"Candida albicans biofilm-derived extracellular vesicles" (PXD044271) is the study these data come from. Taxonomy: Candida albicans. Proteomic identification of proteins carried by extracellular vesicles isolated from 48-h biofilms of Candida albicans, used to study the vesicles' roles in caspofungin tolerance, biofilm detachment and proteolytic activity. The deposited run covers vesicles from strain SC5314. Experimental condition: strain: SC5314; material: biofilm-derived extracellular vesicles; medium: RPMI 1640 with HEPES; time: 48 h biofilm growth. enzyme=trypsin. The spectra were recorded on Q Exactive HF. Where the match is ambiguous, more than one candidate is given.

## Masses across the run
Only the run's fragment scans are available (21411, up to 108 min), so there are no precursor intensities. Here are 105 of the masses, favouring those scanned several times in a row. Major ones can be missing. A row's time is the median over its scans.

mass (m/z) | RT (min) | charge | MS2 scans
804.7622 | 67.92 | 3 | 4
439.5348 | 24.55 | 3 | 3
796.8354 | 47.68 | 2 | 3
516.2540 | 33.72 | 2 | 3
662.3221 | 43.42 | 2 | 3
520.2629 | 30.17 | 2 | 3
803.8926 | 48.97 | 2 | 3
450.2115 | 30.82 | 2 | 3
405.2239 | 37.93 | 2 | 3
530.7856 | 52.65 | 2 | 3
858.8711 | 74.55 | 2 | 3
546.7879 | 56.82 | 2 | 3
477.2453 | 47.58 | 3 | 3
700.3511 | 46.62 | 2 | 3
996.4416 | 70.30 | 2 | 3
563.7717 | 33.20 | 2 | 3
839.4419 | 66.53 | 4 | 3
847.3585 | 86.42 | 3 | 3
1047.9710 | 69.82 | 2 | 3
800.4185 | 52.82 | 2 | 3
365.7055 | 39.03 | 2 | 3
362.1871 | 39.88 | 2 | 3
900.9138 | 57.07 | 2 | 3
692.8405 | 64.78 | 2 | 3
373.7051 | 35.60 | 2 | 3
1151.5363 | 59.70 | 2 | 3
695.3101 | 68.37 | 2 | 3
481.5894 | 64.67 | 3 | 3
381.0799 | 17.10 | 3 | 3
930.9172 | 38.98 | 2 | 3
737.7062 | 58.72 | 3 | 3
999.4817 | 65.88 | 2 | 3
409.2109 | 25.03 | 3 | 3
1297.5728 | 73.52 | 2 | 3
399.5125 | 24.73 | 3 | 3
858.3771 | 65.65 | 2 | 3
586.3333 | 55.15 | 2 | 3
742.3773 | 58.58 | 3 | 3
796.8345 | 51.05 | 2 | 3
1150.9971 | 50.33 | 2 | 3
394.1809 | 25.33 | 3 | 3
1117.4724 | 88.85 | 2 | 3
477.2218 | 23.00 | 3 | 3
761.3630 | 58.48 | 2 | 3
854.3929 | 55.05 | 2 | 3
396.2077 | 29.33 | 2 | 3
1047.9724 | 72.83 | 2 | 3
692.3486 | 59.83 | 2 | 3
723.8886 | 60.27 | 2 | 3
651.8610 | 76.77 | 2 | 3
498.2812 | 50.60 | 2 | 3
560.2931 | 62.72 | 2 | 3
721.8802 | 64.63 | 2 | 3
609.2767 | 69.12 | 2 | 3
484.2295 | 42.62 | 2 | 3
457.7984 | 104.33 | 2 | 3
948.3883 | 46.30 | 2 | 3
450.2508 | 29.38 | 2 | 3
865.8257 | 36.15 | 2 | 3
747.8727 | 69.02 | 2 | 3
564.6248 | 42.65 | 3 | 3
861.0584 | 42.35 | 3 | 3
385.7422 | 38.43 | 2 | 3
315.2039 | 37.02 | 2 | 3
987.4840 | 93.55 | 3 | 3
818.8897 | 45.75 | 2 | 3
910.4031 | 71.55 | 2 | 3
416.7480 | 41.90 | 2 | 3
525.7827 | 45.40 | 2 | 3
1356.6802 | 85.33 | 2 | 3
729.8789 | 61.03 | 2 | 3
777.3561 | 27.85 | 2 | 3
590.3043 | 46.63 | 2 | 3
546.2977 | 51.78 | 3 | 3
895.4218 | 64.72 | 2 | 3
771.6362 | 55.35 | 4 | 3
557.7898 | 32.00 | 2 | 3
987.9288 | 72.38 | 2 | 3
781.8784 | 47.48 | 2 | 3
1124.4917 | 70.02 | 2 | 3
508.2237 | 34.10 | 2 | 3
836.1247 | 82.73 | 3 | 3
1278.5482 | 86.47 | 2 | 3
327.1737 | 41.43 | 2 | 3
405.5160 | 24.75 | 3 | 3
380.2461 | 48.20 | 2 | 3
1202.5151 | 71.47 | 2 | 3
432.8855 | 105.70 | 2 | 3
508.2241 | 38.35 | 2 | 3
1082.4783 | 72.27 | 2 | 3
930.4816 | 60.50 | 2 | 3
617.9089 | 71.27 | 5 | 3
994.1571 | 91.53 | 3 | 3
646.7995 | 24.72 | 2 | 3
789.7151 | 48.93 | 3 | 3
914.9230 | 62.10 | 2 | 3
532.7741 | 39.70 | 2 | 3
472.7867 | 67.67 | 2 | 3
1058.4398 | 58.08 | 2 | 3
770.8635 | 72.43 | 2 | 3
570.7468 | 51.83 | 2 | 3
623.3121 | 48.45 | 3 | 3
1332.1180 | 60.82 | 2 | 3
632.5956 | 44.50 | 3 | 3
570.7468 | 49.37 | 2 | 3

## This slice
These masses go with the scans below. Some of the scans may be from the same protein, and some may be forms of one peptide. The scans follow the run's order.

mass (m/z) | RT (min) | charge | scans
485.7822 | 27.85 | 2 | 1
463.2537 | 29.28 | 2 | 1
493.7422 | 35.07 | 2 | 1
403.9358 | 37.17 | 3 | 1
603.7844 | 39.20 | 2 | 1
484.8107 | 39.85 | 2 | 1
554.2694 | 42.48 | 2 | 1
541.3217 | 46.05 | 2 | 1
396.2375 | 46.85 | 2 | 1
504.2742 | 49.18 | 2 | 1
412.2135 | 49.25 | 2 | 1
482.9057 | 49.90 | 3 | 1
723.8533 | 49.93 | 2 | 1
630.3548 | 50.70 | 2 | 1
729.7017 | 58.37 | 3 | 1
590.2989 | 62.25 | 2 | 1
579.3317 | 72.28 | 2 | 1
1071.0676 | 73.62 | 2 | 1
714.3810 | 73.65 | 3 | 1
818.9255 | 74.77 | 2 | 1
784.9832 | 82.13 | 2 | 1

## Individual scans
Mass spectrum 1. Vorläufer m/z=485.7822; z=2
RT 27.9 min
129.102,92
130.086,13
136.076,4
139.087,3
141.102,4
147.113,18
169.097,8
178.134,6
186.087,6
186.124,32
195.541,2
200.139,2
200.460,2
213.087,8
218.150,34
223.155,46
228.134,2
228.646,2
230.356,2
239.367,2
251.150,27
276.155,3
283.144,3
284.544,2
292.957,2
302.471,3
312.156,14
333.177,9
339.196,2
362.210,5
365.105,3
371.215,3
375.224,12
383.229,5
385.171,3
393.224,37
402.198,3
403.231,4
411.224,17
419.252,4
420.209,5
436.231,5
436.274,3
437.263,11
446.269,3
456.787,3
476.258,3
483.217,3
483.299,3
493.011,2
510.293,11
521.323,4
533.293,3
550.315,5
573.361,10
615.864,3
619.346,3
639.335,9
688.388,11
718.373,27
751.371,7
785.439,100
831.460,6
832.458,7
Identified fragments: [(147.113, "y1"), (276.155, "y2"), (375.224, "y3"), (573.361, "y5"), (688.388, "y6"), (785.439, "y7"), (393.224, "y7^2"), (186.124, "b2"), (129.102, "y1-H2O"), (130.086, "y1-NH3"), (228.646, "y4-H2O^2"), (169.097, "b2-NH3"), (312.156, "internal-PDV"), (411.224, "internal-PDVV"), (510.293, "internal-PDVVV"), (639.335, "internal-PDVVVE")]
Suggested sequence: GKPDVVVEK 90%
From: Acetyl-CoA acetyltransferase (ERG10, A0A1D8PH52)

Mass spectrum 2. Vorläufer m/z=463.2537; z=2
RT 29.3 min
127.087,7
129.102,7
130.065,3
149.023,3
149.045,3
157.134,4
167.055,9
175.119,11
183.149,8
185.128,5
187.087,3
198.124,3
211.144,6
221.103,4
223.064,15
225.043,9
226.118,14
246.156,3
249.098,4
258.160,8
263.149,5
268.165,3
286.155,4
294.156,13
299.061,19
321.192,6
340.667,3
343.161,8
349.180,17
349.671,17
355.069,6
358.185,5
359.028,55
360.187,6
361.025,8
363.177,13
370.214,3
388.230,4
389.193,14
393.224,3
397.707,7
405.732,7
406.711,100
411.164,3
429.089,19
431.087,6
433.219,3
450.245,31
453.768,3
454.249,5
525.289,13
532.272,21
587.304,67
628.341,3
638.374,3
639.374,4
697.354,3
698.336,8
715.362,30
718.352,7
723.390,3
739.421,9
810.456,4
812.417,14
Identified fragments: [(175.119, "y1"), (246.156, "y2"), (393.224, "y3"), (450.245, "y4"), (587.304, "y5"), (294.156, "y5^2"), (715.362, "y6"), (358.185, "y6^2"), (812.417, "y7"), (406.711, "y7^2"), (211.144, "b2"), (433.219, "y4-NH3"), (698.336, "y6-NH3"), (349.671, "y6-NH3^2"), (321.192, "b3-H2O"), (183.149, "a2"), (454.249, "precursor-H2O^2"), (198.124, "internal-PQ-CO"), (226.118, "internal-PQ"), (363.177, "internal-PQH")]
Suggested sequence: LPQHGFAR 99%
From: Glucose-6-phosphate 1-epimerase (CAALFM_C501230CA, Q5A1Q0)

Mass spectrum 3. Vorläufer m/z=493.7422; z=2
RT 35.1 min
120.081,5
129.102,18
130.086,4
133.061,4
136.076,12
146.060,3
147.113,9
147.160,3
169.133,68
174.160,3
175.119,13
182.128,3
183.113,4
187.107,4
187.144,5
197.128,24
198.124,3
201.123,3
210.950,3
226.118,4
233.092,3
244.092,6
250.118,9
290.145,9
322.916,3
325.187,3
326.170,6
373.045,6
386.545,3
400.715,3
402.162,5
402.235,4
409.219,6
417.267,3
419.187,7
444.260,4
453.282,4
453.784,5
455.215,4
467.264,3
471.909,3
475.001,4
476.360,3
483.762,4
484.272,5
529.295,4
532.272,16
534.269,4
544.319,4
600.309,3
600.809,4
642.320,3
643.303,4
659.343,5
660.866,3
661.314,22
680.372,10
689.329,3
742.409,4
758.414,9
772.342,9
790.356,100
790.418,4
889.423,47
Identified fragments: [(175.119, "y1"), (290.145, "y2"), (419.187, "y3"), (532.272, "y4"), (661.314, "y5"), (790.356, "y6"), (889.423, "y7"), (197.128, "b2"), (326.170, "b3"), (455.215, "b4"), (402.162, "y3-NH3"), (643.303, "y5-H2O"), (772.342, "y6-H2O"), (169.133, "a2")]
Suggested sequence: PVEELEDR 99%
From: Glucose-6-phosphate 1-epimerase (CAALFM_C501230CA, Q5A1Q0)

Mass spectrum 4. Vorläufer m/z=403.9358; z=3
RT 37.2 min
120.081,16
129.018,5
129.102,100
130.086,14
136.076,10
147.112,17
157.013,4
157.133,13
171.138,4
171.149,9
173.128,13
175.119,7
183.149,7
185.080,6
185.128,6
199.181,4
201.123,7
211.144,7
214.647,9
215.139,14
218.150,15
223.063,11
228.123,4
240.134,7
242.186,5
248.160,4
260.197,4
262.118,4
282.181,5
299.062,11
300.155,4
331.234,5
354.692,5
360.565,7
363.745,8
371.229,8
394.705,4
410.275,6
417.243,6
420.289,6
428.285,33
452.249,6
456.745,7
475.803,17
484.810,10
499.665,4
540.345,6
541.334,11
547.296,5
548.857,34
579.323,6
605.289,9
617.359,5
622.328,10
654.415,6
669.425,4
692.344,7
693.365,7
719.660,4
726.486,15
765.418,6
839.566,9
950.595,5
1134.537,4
Identified fragments: [(147.112, "y1"), (218.150, "y2"), (331.234, "y3"), (428.285, "y4"), (214.647, "y4^2"), (726.486, "y7"), (363.745, "y7^2"), (839.566, "y8"), (420.289, "y8^2"), (484.810, "y9^2"), (548.857, "y10^2"), (242.186, "b2"), (371.229, "b3"), (541.334, "b5"), (654.415, "b6"), (129.102, "y1-H2O"), (130.086, "y1-NH3"), (201.123, "y2-NH3"), (410.275, "y4-H2O"), (950.595, "y9-H2O"), (475.803, "y9-H2O^2"), (540.345, "y10-NH3^2"), (282.181, "internal-PLA"), (300.155, "internal-ELG")]
Suggested sequence: LKELGLKPLAK 99%
From: Acetyl-CoA acetyltransferase (ERG10, A0A1D8PH52)

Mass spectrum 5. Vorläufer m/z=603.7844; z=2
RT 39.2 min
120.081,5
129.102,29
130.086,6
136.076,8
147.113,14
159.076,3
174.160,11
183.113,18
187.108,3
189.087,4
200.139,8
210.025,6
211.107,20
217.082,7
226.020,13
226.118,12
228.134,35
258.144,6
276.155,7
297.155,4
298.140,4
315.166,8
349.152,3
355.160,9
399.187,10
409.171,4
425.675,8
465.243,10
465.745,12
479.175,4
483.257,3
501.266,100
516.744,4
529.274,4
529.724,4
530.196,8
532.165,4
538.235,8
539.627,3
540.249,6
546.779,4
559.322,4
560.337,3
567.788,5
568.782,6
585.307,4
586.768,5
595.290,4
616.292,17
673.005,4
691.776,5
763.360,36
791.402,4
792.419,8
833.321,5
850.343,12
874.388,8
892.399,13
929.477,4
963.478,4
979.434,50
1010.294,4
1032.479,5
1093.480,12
Identified fragments: [(147.113, "y1"), (276.155, "y2"), (501.266, "y4"), (616.292, "y5"), (763.360, "y6"), (892.399, "y7"), (979.434, "y8"), (1093.480, "y9"), (228.134, "b2"), (315.166, "b3"), (129.102, "y1-H2O"), (130.086, "y1-NH3"), (258.144, "y2-H2O"), (483.257, "y4-H2O"), (874.388, "y7-H2O"), (538.235, "y9-H2O^2"), (211.107, "b2-NH3"), (297.155, "b3-H2O"), (298.140, "b3-NH3"), (200.139, "a2"), (189.087, "internal-SE-CO"), (217.082, "internal-SE"), (226.118, "internal-PQ"), (355.160, "internal-PQE"), (479.175, "internal-SEFD"), (120.081, "immonium F")]
Suggested sequence: LNSEFDPQEK 99%
From: Hsp90 co-chaperone Cdc37 (CDC37, Q8X1E6)

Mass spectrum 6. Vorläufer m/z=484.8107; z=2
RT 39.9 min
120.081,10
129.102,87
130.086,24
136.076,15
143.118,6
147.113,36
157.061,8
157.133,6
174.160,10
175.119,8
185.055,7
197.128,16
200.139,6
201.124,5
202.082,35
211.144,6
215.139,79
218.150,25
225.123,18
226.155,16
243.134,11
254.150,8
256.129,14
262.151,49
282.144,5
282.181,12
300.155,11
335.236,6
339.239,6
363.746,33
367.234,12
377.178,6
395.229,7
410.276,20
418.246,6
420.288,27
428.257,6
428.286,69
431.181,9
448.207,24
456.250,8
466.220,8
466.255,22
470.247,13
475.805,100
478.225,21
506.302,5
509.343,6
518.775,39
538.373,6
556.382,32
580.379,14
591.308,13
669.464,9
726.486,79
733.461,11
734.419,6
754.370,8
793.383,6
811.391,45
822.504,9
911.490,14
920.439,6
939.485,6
Against scan 4, the neutral mass is about 241.18 Da lighter. Recurring here: that scan's y1, y2, y4, y7, y7^2 and y8^2. Shifted by that mass: scan 4's b5 to 300.155 (b3 here).
Identified fragments: [(147.113, "y1"), (218.150, "y2"), (428.286, "y4"), (556.382, "y5"), (669.464, "y6"), (335.236, "y6^2"), (726.486, "y7"), (363.746, "y7^2"), (420.288, "y8^2"), (243.134, "b2"), (300.155, "b3"), (822.504, "b8"), (129.102, "y1-H2O"), (130.086, "y1-NH3"), (200.139, "y2-H2O"), (201.124, "y2-NH3"), (410.276, "y4-H2O"), (225.123, "b2-H2O"), (282.144, "b3-H2O"), (395.229, "b4-H2O"), (733.461, "b7-H2O"), (367.234, "b7-H2O^2"), (215.139, "a2"), (475.805, "precursor-H2O^2"), (211.144, "internal-PL"), (226.155, "internal-KP"), (282.181, "internal-PLA"), (339.239, "internal-LKP")]
Suggested sequence: ELGLKPLAK 99%
From: Acetyl-CoA acetyltransferase (ERG10, A0A1D8PH52)

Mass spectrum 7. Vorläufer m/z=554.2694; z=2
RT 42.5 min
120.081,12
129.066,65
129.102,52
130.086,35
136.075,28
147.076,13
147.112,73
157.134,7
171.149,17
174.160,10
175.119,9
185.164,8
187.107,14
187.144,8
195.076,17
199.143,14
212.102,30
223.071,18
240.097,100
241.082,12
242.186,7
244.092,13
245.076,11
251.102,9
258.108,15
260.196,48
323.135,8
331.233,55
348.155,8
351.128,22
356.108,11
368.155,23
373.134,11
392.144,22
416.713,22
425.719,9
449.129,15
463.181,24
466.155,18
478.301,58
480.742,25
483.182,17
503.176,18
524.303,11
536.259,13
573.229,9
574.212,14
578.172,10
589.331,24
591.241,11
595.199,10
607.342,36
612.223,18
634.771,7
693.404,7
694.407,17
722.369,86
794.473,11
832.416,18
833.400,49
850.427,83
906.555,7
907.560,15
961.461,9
Identified fragments: [(147.112, "y1"), (260.196, "y2"), (331.233, "y3"), (478.301, "y4"), (607.342, "y5"), (722.369, "y6"), (850.427, "y7"), (425.719, "y7^2"), (258.108, "b2"), (129.102, "y1-H2O"), (130.086, "y1-NH3"), (242.186, "y2-H2O"), (589.331, "y5-H2O"), (832.416, "y7-H2O"), (833.400, "y7-NH3"), (416.713, "y7-H2O^2"), (961.461, "y8-NH3"), (480.742, "y8-H2O^2"), (240.097, "b2-H2O"), (241.082, "b2-NH3"), (368.155, "b3-H2O"), (483.182, "b4-H2O"), (612.223, "b5-H2O"), (244.092, "internal-QD"), (245.076, "internal-DE"), (348.155, "internal-EFA"), (373.134, "internal-QDE"), (392.144, "internal-DEF"), (463.181, "internal-DEFA"), (120.081, "immonium F")]
Suggested sequence: EQQDEFAIK 99%
From: Acetyl-CoA acetyltransferase (ERG10, A0A1D8PH52)

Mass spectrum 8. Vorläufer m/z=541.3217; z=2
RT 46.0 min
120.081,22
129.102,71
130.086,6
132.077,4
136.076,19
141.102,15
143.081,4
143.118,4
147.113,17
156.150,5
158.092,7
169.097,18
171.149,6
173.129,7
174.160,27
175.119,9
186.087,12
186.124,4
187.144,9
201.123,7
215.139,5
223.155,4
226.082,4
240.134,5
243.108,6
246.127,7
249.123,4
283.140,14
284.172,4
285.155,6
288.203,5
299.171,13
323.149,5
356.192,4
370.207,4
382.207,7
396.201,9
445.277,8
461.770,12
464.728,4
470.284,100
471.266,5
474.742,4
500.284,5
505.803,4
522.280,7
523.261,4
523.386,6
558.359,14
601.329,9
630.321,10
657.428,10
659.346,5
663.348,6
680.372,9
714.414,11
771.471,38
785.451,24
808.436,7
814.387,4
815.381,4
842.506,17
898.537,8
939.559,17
Identified fragments: [(147.113, "y1"), (445.277, "y4"), (558.359, "y5"), (657.428, "y6"), (771.471, "y7"), (842.506, "y8"), (939.559, "y9"), (470.284, "y9^2"), (505.803, "y10^2"), (143.081, "b2"), (240.134, "b3"), (129.102, "y1-H2O"), (130.086, "y1-NH3"), (461.770, "y9-NH3^2"), (283.140, "internal-PAN"), (285.155, "internal-ANV"), (299.171, "internal-INA"), (382.207, "internal-PANV")]
Suggested sequence: AAPANVINAIK 99%
From: Hsp90 co-chaperone Cdc37 (CDC37, Q8X1E6)

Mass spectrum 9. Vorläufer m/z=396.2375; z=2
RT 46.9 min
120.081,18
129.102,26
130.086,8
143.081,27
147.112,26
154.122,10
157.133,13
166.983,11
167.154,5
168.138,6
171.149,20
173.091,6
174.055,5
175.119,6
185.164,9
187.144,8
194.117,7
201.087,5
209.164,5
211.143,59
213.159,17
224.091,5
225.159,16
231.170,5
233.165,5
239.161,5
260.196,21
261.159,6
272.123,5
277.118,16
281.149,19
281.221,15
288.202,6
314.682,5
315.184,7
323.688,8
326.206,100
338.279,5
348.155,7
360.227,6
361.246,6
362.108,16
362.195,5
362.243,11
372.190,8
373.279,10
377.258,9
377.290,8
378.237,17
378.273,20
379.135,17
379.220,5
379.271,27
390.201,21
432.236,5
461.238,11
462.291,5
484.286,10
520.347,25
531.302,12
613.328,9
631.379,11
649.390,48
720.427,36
Identified fragments: [(147.112, "y1"), (260.196, "y2"), (373.279, "y3"), (520.347, "y4"), (649.390, "y5"), (720.427, "y6"), (143.081, "b2"), (272.123, "b3"), (129.102, "y1-H2O"), (130.086, "y1-NH3"), (631.379, "y5-H2O"), (348.155, "internal-AEF"), (372.190, "internal-EFL-H2O"), (390.201, "internal-EFL"), (461.238, "internal-AEFL"), (120.081, "immonium F")]
Suggested sequence: AAEFLIK 99%
From: Hsp90 co-chaperone Cdc37 (CDC37, Q8X1E6)

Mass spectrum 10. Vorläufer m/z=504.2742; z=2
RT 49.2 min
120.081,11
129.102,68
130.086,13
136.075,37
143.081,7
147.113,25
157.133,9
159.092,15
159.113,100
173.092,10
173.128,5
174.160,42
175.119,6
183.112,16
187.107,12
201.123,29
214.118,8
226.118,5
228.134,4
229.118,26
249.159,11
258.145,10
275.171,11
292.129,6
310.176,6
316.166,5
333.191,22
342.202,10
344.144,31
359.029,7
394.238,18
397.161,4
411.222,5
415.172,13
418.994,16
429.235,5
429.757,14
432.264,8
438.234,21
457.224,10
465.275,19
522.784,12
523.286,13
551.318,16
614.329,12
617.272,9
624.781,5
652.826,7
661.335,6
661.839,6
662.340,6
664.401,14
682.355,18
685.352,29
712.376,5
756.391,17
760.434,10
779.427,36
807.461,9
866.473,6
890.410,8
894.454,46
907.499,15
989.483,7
Identified fragments: [(147.113, "y1"), (275.171, "y2"), (438.234, "y3"), (551.318, "y4"), (664.401, "y5"), (779.427, "y6"), (894.454, "y7"), (229.118, "b2"), (344.144, "b3"), (457.224, "b4"), (129.102, "y1-H2O"), (130.086, "y1-NH3"), (258.145, "y2-NH3"), (201.123, "a2"), (429.235, "a4"), (342.202, "internal-DLL"), (136.075, "immonium Y")]
Suggested sequence: LDDLLYQK 99%
From: Hsp90 co-chaperone Cdc37 (CDC37, Q8X1E6)

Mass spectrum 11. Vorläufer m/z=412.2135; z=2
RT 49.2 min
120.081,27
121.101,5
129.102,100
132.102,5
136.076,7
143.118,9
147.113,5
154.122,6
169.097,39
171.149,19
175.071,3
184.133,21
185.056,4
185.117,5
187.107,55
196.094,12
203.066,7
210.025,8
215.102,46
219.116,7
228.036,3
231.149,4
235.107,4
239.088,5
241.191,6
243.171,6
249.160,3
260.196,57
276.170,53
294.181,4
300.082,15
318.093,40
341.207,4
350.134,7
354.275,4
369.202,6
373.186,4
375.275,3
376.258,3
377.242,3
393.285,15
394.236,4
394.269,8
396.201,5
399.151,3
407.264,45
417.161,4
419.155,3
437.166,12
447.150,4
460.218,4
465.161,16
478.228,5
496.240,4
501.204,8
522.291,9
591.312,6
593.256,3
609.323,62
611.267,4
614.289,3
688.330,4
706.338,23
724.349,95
Identified fragments: [(132.102, "y1"), (260.196, "y2"), (407.264, "y3"), (522.291, "y4"), (609.323, "y5"), (724.349, "y6"), (215.102, "b2"), (417.161, "b4"), (243.171, "y2-NH3"), (591.312, "y5-H2O"), (706.338, "y6-H2O"), (399.151, "b4-H2O"), (187.107, "a2"), (175.071, "internal-DS-CO"), (185.056, "internal-DS-H2O"), (203.066, "internal-DS"), (276.170, "internal-FK"), (300.082, "internal-DSD-H2O"), (318.093, "internal-DSD"), (350.134, "internal-SDF"), (465.161, "internal-DSDF"), (478.228, "internal-SDFK"), (120.081, "immonium F")]
Suggested sequence: VDSDFKL 99%
From: Acetyl-CoA acetyltransferase (ERG10, A0A1D8PH52)

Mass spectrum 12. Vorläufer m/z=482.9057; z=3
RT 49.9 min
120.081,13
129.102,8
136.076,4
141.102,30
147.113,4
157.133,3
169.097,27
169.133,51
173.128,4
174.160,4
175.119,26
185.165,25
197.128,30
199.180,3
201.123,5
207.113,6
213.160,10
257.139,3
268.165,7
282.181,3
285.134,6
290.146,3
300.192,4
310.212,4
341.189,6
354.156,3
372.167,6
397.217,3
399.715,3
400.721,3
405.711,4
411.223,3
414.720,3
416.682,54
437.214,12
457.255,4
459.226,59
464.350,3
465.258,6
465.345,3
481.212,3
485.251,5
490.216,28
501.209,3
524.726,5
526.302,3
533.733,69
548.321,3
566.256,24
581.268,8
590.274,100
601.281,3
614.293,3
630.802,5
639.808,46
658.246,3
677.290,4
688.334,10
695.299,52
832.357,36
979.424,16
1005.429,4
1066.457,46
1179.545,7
Identified fragments: [(175.119, "y1"), (290.146, "y2"), (437.214, "y3"), (566.256, "y4"), (695.299, "y5"), (832.357, "y6"), (416.682, "y6^2"), (979.424, "y7"), (490.216, "y7^2"), (1066.457, "y8"), (533.733, "y8^2"), (1179.545, "y9"), (590.274, "y9^2"), (639.808, "y10^2"), (688.334, "y11^2"), (459.226, "y11^3"), (169.097, "b2"), (268.165, "b3"), (677.290, "y5-H2O"), (481.212, "y7-H2O^2"), (524.726, "y8-H2O^2"), (581.268, "y9-H2O^2"), (630.802, "y10-H2O^2"), (141.102, "a2"), (169.133, "internal-PV-CO"), (173.128, "internal-IS-CO"), (185.165, "internal-VI-CO"), (197.128, "internal-PV"), (201.123, "internal-IS"), (213.160, "internal-VI"), (257.139, "internal-FH-CO"), (282.181, "internal-VIS-H2O"), (285.134, "internal-FH"), (300.192, "internal-VIS"), (310.212, "internal-PVI"), (354.156, "internal-SFH-H2O"), (372.167, "internal-SFH"), (485.251, "internal-ISFH"), (501.209, "internal-SFHE"), (120.081, "immonium F")]
Suggested sequence: APVISFHEEFDR 99%
From: Glucose-6-phosphate 1-epimerase (CAALFM_C501230CA, Q5A1Q0)

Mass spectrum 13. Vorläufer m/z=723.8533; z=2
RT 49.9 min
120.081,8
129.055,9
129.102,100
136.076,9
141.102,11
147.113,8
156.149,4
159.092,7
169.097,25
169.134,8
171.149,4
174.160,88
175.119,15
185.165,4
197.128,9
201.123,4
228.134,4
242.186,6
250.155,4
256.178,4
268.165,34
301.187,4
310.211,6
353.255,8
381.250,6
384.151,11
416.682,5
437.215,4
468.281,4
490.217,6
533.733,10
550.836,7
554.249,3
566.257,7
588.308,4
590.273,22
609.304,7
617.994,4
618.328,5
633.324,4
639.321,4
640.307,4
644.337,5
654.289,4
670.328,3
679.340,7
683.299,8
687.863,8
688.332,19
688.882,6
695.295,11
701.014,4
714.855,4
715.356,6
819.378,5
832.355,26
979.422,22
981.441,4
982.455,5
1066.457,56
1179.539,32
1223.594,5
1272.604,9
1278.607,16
The same neutral mass as scan 12, at another charge and at about the same time. Recurring here: scan 12's y6^2, y7, y7^2, y8, y8^2, y9, y9^2 and y11^2.
Identified fragments: [(175.119, "y1"), (437.215, "y3"), (566.257, "y4"), (695.295, "y5"), (832.355, "y6"), (416.682, "y6^2"), (979.422, "y7"), (490.217, "y7^2"), (1066.457, "y8"), (533.733, "y8^2"), (1179.539, "y9"), (590.273, "y9^2"), (1278.607, "y10"), (688.332, "y11^2"), (169.097, "b2"), (268.165, "b3"), (381.250, "b4"), (468.281, "b5"), (250.155, "b3-H2O"), (141.102, "a2"), (353.255, "a4"), (714.855, "precursor-H2O^2"), (169.134, "internal-PV-CO"), (197.128, "internal-PV"), (201.123, "internal-IS"), (310.211, "internal-PVI"), (120.081, "immonium F"), (715.356, "precursor-H2O^2+i")]
Suggested sequence: APVISFHEEFDR 99%
From: Glucose-6-phosphate 1-epimerase (CAALFM_C501230CA, Q5A1Q0)

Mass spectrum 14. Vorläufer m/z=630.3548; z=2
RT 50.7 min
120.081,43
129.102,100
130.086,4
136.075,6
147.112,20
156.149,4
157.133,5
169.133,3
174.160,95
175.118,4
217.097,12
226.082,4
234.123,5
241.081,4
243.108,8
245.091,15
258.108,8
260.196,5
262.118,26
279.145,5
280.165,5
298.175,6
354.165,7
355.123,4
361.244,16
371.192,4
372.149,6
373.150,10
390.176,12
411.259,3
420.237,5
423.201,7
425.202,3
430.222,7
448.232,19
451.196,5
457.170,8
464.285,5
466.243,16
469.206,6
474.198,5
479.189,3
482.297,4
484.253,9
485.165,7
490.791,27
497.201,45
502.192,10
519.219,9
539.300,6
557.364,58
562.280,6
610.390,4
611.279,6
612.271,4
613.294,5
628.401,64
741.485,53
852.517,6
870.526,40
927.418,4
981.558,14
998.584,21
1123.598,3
Identified fragments: [(147.112, "y1"), (260.196, "y2"), (361.244, "y3"), (557.364, "y5"), (628.401, "y6"), (741.485, "y7"), (870.526, "y8"), (998.584, "y9"), (262.118, "b2"), (390.176, "b3"), (519.219, "b4"), (129.102, "y1-H2O"), (130.086, "y1-NH3"), (610.390, "y6-H2O"), (852.517, "y8-H2O"), (981.558, "y9-NH3"), (490.791, "y9-H2O^2"), (245.091, "b2-NH3"), (373.150, "b3-NH3"), (502.192, "b4-NH3"), (234.123, "a2"), (243.108, "internal-NQ"), (258.108, "internal-QE"), (280.165, "internal-PVT-H2O"), (298.175, "internal-PVT"), (371.192, "internal-QEI"), (372.149, "internal-NQE"), (411.259, "internal-PVTI"), (120.081, "immonium F")]
Suggested sequence: FNQEIAPVTIK 99%
From: Acetyl-CoA acetyltransferase (ERG10, A0A1D8PH52)

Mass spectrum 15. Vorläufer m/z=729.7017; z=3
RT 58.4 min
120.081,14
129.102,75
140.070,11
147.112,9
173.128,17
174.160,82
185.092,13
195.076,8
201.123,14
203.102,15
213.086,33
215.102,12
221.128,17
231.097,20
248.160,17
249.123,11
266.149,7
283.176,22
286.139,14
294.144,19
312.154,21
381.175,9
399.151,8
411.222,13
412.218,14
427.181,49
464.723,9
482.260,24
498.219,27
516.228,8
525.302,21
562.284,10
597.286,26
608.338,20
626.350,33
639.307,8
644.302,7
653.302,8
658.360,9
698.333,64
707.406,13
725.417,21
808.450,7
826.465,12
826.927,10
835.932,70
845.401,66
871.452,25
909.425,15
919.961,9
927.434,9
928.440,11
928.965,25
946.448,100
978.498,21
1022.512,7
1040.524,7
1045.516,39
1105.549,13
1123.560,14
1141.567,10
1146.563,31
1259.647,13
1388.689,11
Identified fragments: [(147.112, "y1"), (248.160, "y2"), (411.222, "y3"), (482.260, "y4"), (597.286, "y5"), (698.333, "y6"), (845.401, "y7"), (946.448, "y8"), (1045.516, "y9"), (1146.563, "y10"), (1259.647, "y11"), (1388.689, "y12"), (835.932, "y15^2"), (871.452, "y16^2"), (928.965, "y17^2"), (978.498, "y18^2"), (231.097, "b2"), (516.228, "b5"), (927.434, "b9"), (1040.524, "b10"), (1141.567, "b11"), (129.102, "y1-H2O"), (928.440, "y8-H2O"), (464.723, "y8-H2O^2"), (826.927, "y15-H2O^2"), (919.961, "y17-H2O^2"), (213.086, "b2-H2O"), (312.154, "b3-H2O"), (427.181, "b4-H2O"), (498.219, "b5-H2O"), (909.425, "b9-H2O"), (1022.512, "b10-H2O"), (1123.560, "b11-H2O"), (562.284, "b11-H2O^2"), (203.102, "a2"), (173.128, "internal-TV-CO"), (201.123, "internal-TV"), (215.102, "internal-VD"), (221.128, "internal-TF-CO"), (249.123, "internal-TF"), (283.176, "internal-PGK"), (286.139, "internal-VDA"), (412.218, "internal-PGKE"), (525.302, "internal-PGKEL"), (626.350, "internal-PGKELT"), (120.081, "immonium F")]
Suggested sequence: ETVDAPGKELTVTFTDAYTK with an M+1 precursor 99%
From: Het1p (HET1, A0A1D8PPA5)

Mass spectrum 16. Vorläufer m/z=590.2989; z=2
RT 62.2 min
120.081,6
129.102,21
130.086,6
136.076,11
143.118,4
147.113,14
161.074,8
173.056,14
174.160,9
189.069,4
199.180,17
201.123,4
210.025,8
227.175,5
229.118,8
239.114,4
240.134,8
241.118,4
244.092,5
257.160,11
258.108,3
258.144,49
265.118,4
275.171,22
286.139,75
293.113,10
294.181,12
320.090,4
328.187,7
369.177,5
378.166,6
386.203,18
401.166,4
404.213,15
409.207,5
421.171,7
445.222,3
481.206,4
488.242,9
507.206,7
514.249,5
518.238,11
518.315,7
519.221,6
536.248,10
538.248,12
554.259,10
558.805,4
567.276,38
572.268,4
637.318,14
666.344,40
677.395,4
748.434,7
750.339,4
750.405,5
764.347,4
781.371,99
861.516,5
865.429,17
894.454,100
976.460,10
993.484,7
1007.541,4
Identified fragments: [(147.113, "y1"), (275.171, "y2"), (404.213, "y3"), (567.276, "y4"), (666.344, "y5"), (781.371, "y6"), (894.454, "y7"), (1007.541, "y8"), (173.056, "b2"), (286.139, "b3"), (514.249, "b5"), (129.102, "y1-H2O"), (130.086, "y1-NH3"), (257.160, "y2-H2O"), (386.203, "y3-H2O"), (764.347, "y6-NH3"), (258.144, "a3"), (199.180, "internal-LL-CO"), (201.123, "internal-LD-CO"), (227.175, "internal-LL"), (229.118, "internal-LD"), (258.108, "internal-EQ"), (265.118, "internal-YE-CO"), (293.113, "internal-YE"), (328.187, "internal-LDV"), (378.166, "internal-DVY"), (421.171, "internal-YEQ"), (507.206, "internal-DVYE"), (136.076, "immonium Y")]
Suggested sequence: DGLLDVYEQK 99%
From: Acetyl-CoA acetyltransferase (ERG10, A0A1D8PH52)
Likely interfering peptide: GMQDLVEDFK (2+), giving b2 189.069, y2 294.181, y3 409.207, y4 538.248, y5 637.318, y6 750.405, y7 865.429, y8 993.484

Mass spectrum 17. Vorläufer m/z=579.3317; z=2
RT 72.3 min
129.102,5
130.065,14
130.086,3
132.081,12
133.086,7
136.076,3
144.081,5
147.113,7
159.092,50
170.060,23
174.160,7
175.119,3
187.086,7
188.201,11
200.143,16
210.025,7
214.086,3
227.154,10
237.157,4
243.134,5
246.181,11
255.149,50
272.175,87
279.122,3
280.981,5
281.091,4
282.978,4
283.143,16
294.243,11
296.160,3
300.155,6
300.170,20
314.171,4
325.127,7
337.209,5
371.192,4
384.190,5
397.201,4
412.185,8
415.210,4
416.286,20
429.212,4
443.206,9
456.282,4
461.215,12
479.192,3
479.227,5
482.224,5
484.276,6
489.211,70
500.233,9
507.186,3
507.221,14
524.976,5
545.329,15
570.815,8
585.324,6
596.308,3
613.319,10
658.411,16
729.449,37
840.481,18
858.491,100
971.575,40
Identified fragments: [(147.113, "y1"), (246.181, "y2"), (416.286, "y4"), (545.329, "y5"), (658.411, "y6"), (729.449, "y7"), (858.491, "y8"), (971.575, "y9"), (300.170, "b2"), (429.212, "b3"), (129.102, "y1-H2O"), (130.086, "y1-NH3"), (840.481, "y8-H2O"), (272.175, "a2"), (570.815, "precursor-NH3^2"), (243.134, "internal-LE"), (296.160, "internal-LEA-H2O"), (300.155, "internal-LEG"), (314.171, "internal-LEA"), (371.192, "internal-ALEG"), (159.092, "immonium W")]
Suggested sequence: WLEALEGIVK 99%
From: Het1p (HET1, A0A1D8PPA5)

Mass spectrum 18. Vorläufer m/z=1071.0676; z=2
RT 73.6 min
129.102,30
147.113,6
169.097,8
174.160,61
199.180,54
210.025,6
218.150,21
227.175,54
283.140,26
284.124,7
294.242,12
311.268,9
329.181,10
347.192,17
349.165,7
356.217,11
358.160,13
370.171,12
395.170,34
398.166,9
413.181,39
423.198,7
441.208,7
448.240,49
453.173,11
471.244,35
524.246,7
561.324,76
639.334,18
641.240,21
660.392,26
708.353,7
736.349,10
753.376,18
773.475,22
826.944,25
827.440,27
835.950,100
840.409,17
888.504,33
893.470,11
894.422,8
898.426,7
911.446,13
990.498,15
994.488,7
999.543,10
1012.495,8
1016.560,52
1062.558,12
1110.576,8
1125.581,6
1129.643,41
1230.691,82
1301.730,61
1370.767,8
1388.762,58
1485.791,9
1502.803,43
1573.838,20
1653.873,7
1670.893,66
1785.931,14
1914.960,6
Identified fragments: [(147.113, "y1"), (218.150, "y2"), (347.192, "y3"), (448.240, "y4"), (561.324, "y5"), (660.392, "y6"), (773.475, "y7"), (888.504, "y8"), (1016.560, "y9"), (1129.643, "y10"), (1230.691, "y11"), (1301.730, "y12"), (1388.762, "y13"), (1502.803, "y14"), (1573.838, "y15"), (1670.893, "y16"), (835.950, "y16^2"), (1785.931, "y17"), (893.470, "y17^2"), (1914.960, "y18"), (227.175, "b2"), (356.217, "b3"), (471.244, "b4"), (639.334, "b6"), (753.376, "b7"), (840.409, "b8"), (911.446, "b9"), (1012.495, "b10"), (1125.581, "b11"), (129.102, "y1-H2O"), (329.181, "y3-H2O"), (999.543, "y9-NH3"), (1653.873, "y16-NH3"), (826.944, "y16-H2O^2"), (827.440, "y16-NH3^2"), (736.349, "b7-NH3"), (894.422, "b9-NH3"), (994.488, "b10-H2O"), (199.180, "a2"), (1062.558, "precursor-NH3^2"), (169.097, "internal-PA"), (283.140, "internal-PAN"), (284.124, "internal-DPA"), (358.160, "internal-LED"), (370.171, "internal-PANS"), (398.166, "internal-DPAN"), (441.208, "internal-PANSA")]
Suggested sequence: LLEDPANSATLQDLVLTEAK 99%
From: Het1p (HET1, A0A1D8PPA5)

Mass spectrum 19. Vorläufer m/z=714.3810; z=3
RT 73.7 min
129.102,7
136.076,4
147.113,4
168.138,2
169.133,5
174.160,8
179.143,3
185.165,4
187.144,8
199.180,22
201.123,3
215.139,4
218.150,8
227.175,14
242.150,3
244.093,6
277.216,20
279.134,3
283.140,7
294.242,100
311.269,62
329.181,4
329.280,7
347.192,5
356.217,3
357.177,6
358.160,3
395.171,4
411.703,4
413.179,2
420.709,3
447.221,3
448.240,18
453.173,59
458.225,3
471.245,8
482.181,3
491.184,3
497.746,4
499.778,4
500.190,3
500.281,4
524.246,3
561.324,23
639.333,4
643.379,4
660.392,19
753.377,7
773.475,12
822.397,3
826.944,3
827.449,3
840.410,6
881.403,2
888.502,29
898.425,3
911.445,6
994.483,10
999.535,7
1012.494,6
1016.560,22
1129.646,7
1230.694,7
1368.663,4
Same neutral mass as scan 18, in a different charge state and at about the same time. Shared peaks include that scan's y4, y5, y6, y7, y8, y9, y10 and y11.
Identified fragments: [(147.113, "y1"), (218.150, "y2"), (347.192, "y3"), (448.240, "y4"), (561.324, "y5"), (660.392, "y6"), (773.475, "y7"), (888.502, "y8"), (1016.560, "y9"), (1129.646, "y10"), (1230.694, "y11"), (227.175, "b2"), (356.217, "b3"), (471.245, "b4"), (639.333, "b6"), (753.377, "b7"), (840.410, "b8"), (911.445, "b9"), (1012.494, "b10"), (1368.663, "b13"), (129.102, "y1-H2O"), (201.123, "y2-NH3"), (329.181, "y3-H2O"), (999.535, "y9-NH3"), (499.778, "y9-H2O^2"), (826.944, "y16-H2O^2"), (822.397, "b8-H2O"), (994.483, "b10-H2O"), (199.180, "a2"), (187.144, "internal-TL-CO"), (215.139, "internal-TL"), (242.150, "internal-LQ"), (244.093, "internal-QD"), (283.140, "internal-PAN"), (357.177, "internal-LQD"), (358.160, "internal-LED"), (458.225, "internal-TLQD"), (500.281, "y9-H2O^2+i"), (827.449, "y16-H2O^2+i")]
Suggested sequence: LLEDPANSATLQDLVLTEAK 99%
From: Het1p (HET1, A0A1D8PPA5)

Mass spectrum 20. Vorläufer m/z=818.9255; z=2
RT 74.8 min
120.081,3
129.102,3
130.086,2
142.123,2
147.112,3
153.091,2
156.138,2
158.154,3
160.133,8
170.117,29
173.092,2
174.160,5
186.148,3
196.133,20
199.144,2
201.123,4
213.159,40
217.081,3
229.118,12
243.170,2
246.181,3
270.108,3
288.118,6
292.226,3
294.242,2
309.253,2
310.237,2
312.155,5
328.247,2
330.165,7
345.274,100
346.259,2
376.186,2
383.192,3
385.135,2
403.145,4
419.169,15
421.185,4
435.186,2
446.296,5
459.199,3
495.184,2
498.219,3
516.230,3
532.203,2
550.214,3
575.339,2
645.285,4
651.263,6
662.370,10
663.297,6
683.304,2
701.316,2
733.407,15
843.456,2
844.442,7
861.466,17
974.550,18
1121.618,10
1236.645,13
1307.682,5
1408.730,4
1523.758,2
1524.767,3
Identified fragments: [(147.112, "y1"), (246.181, "y2"), (446.296, "y4"), (575.339, "y5"), (662.370, "y6"), (733.407, "y7"), (861.466, "y8"), (974.550, "y9"), (1121.618, "y10"), (1236.645, "y11"), (1307.682, "y12"), (1408.730, "y13"), (1523.758, "y14"), (229.118, "b2"), (330.165, "b3"), (516.230, "b5"), (663.297, "b6"), (129.102, "y1-H2O"), (130.086, "y1-NH3"), (843.456, "y8-H2O"), (844.442, "y8-NH3"), (312.155, "b3-H2O"), (383.192, "b4-H2O"), (498.219, "b5-H2O"), (645.285, "b6-H2O"), (201.123, "a2"), (270.108, "internal-DTA-H2O"), (288.118, "internal-DTA"), (376.186, "internal-DFL"), (403.145, "internal-DTAD"), (435.186, "internal-TADF"), (120.081, "immonium F"), (1524.767, "y14+i")]
Suggested sequence: IDTADFLQASESLVK 99%
From: Het1p (HET1, A0A1D8PPA5)

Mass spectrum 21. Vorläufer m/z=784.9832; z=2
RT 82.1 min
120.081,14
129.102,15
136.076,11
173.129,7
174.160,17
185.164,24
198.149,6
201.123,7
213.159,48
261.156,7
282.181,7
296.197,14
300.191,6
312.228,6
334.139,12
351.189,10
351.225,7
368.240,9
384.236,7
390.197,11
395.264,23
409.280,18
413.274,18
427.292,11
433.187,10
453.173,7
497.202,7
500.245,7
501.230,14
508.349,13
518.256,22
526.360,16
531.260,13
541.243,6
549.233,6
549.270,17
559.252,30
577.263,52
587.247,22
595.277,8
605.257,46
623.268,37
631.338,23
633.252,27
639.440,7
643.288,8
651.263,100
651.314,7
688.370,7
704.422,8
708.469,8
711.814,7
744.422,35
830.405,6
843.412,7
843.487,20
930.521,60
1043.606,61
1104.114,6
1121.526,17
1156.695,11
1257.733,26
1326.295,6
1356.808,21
Identified fragments: [(261.156, "y3"), (390.197, "y4"), (518.256, "y5"), (631.338, "y6"), (744.422, "y7"), (843.487, "y8"), (930.521, "y9"), (1043.606, "y10"), (1156.695, "y11"), (1257.733, "y12"), (1356.808, "y13"), (213.159, "b2"), (312.228, "b3"), (413.274, "b4"), (526.360, "b5"), (639.440, "b6"), (129.102, "y1-H2O"), (500.245, "y5-H2O"), (501.230, "y5-NH3"), (395.264, "b4-H2O"), (508.349, "b5-H2O"), (708.469, "b7-H2O"), (185.164, "a2"), (173.129, "internal-VT-CO"), (201.123, "internal-VT"), (282.181, "internal-VVT-H2O"), (300.191, "internal-VVT"), (427.292, "internal-VTLL")]
Suggested sequence: IVVTLLSVLIQEGGK 99%
From: Acetyl-CoA acetyltransferase (ERG10, A0A1D8PH52)

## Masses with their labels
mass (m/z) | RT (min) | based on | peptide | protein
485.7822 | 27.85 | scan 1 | GKPDVVVEK | ERG10
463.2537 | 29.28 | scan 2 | LPQHGFAR | Glucose-6-phosphate 1-epimerase (Q5A1Q0)
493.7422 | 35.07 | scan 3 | PVEELEDR | Glucose-6-phosphate 1-epimerase (Q5A1Q0)
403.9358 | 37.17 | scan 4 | LKELGLKPLAK | ERG10
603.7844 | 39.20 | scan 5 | LNSEFDPQEK | CDC37
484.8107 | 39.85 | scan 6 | ELGLKPLAK | ERG10
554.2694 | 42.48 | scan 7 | EQQDEFAIK | ERG10
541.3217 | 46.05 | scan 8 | AAPANVINAIK | CDC37
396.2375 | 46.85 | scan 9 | AAEFLIK | CDC37
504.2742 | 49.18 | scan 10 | LDDLLYQK | CDC37
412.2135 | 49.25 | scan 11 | VDSDFKL | ERG10
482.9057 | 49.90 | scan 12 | APVISFHEEFDR | Glucose-6-phosphate 1-epimerase (Q5A1Q0)
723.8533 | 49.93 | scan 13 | APVISFHEEFDR | Glucose-6-phosphate 1-epimerase (Q5A1Q0)
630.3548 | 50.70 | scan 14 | FNQEIAPVTIK | ERG10
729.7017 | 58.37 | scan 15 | ETVDAPGKELTVTFTDAYTK with an M+1 precursor | HET1
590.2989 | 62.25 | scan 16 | DGLLDVYEQK | ERG10
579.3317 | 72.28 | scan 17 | WLEALEGIVK | HET1
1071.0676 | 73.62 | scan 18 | LLEDPANSATLQDLVLTEAK | HET1
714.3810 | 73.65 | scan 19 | LLEDPANSATLQDLVLTEAK | HET1
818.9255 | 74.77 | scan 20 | IDTADFLQASESLVK | HET1
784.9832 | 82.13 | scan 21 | IVVTLLSVLIQEGGK | ERG10

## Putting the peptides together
- Scans 1, 4, 6, 7, 11, 14, 16 and 21: 8 peptides of Acetyl-CoA acetyltransferase (ERG10, A0A1D8PH52). These scans cover residues 148-157, 175-183, 197-207, 211-219, 268-278, 361-375 and 396-402 of its 402 residues.
- Scans 2, 3, 12 and 13: 3 peptides of Glucose-6-phosphate 1-epimerase (CAALFM_C501230CA, Q5A1Q0). These scans cover residues 2-9, 80-87 and 193-204 of its 299 residues.
- Scans 5, 8, 9 and 10: 4 peptides of Hsp90 co-chaperone Cdc37 (CDC37, Q8X1E6). These scans cover residues 88-97, 178-185, 272-278 and 329-339 of its 508 residues.
- Scans 15, 17, 18, 19 and 20: 4 peptides of Het1p (HET1, A0A1D8PPA5). These scans cover residues 22-36, 64-83, 109-128 and 173-182 of its 197 residues.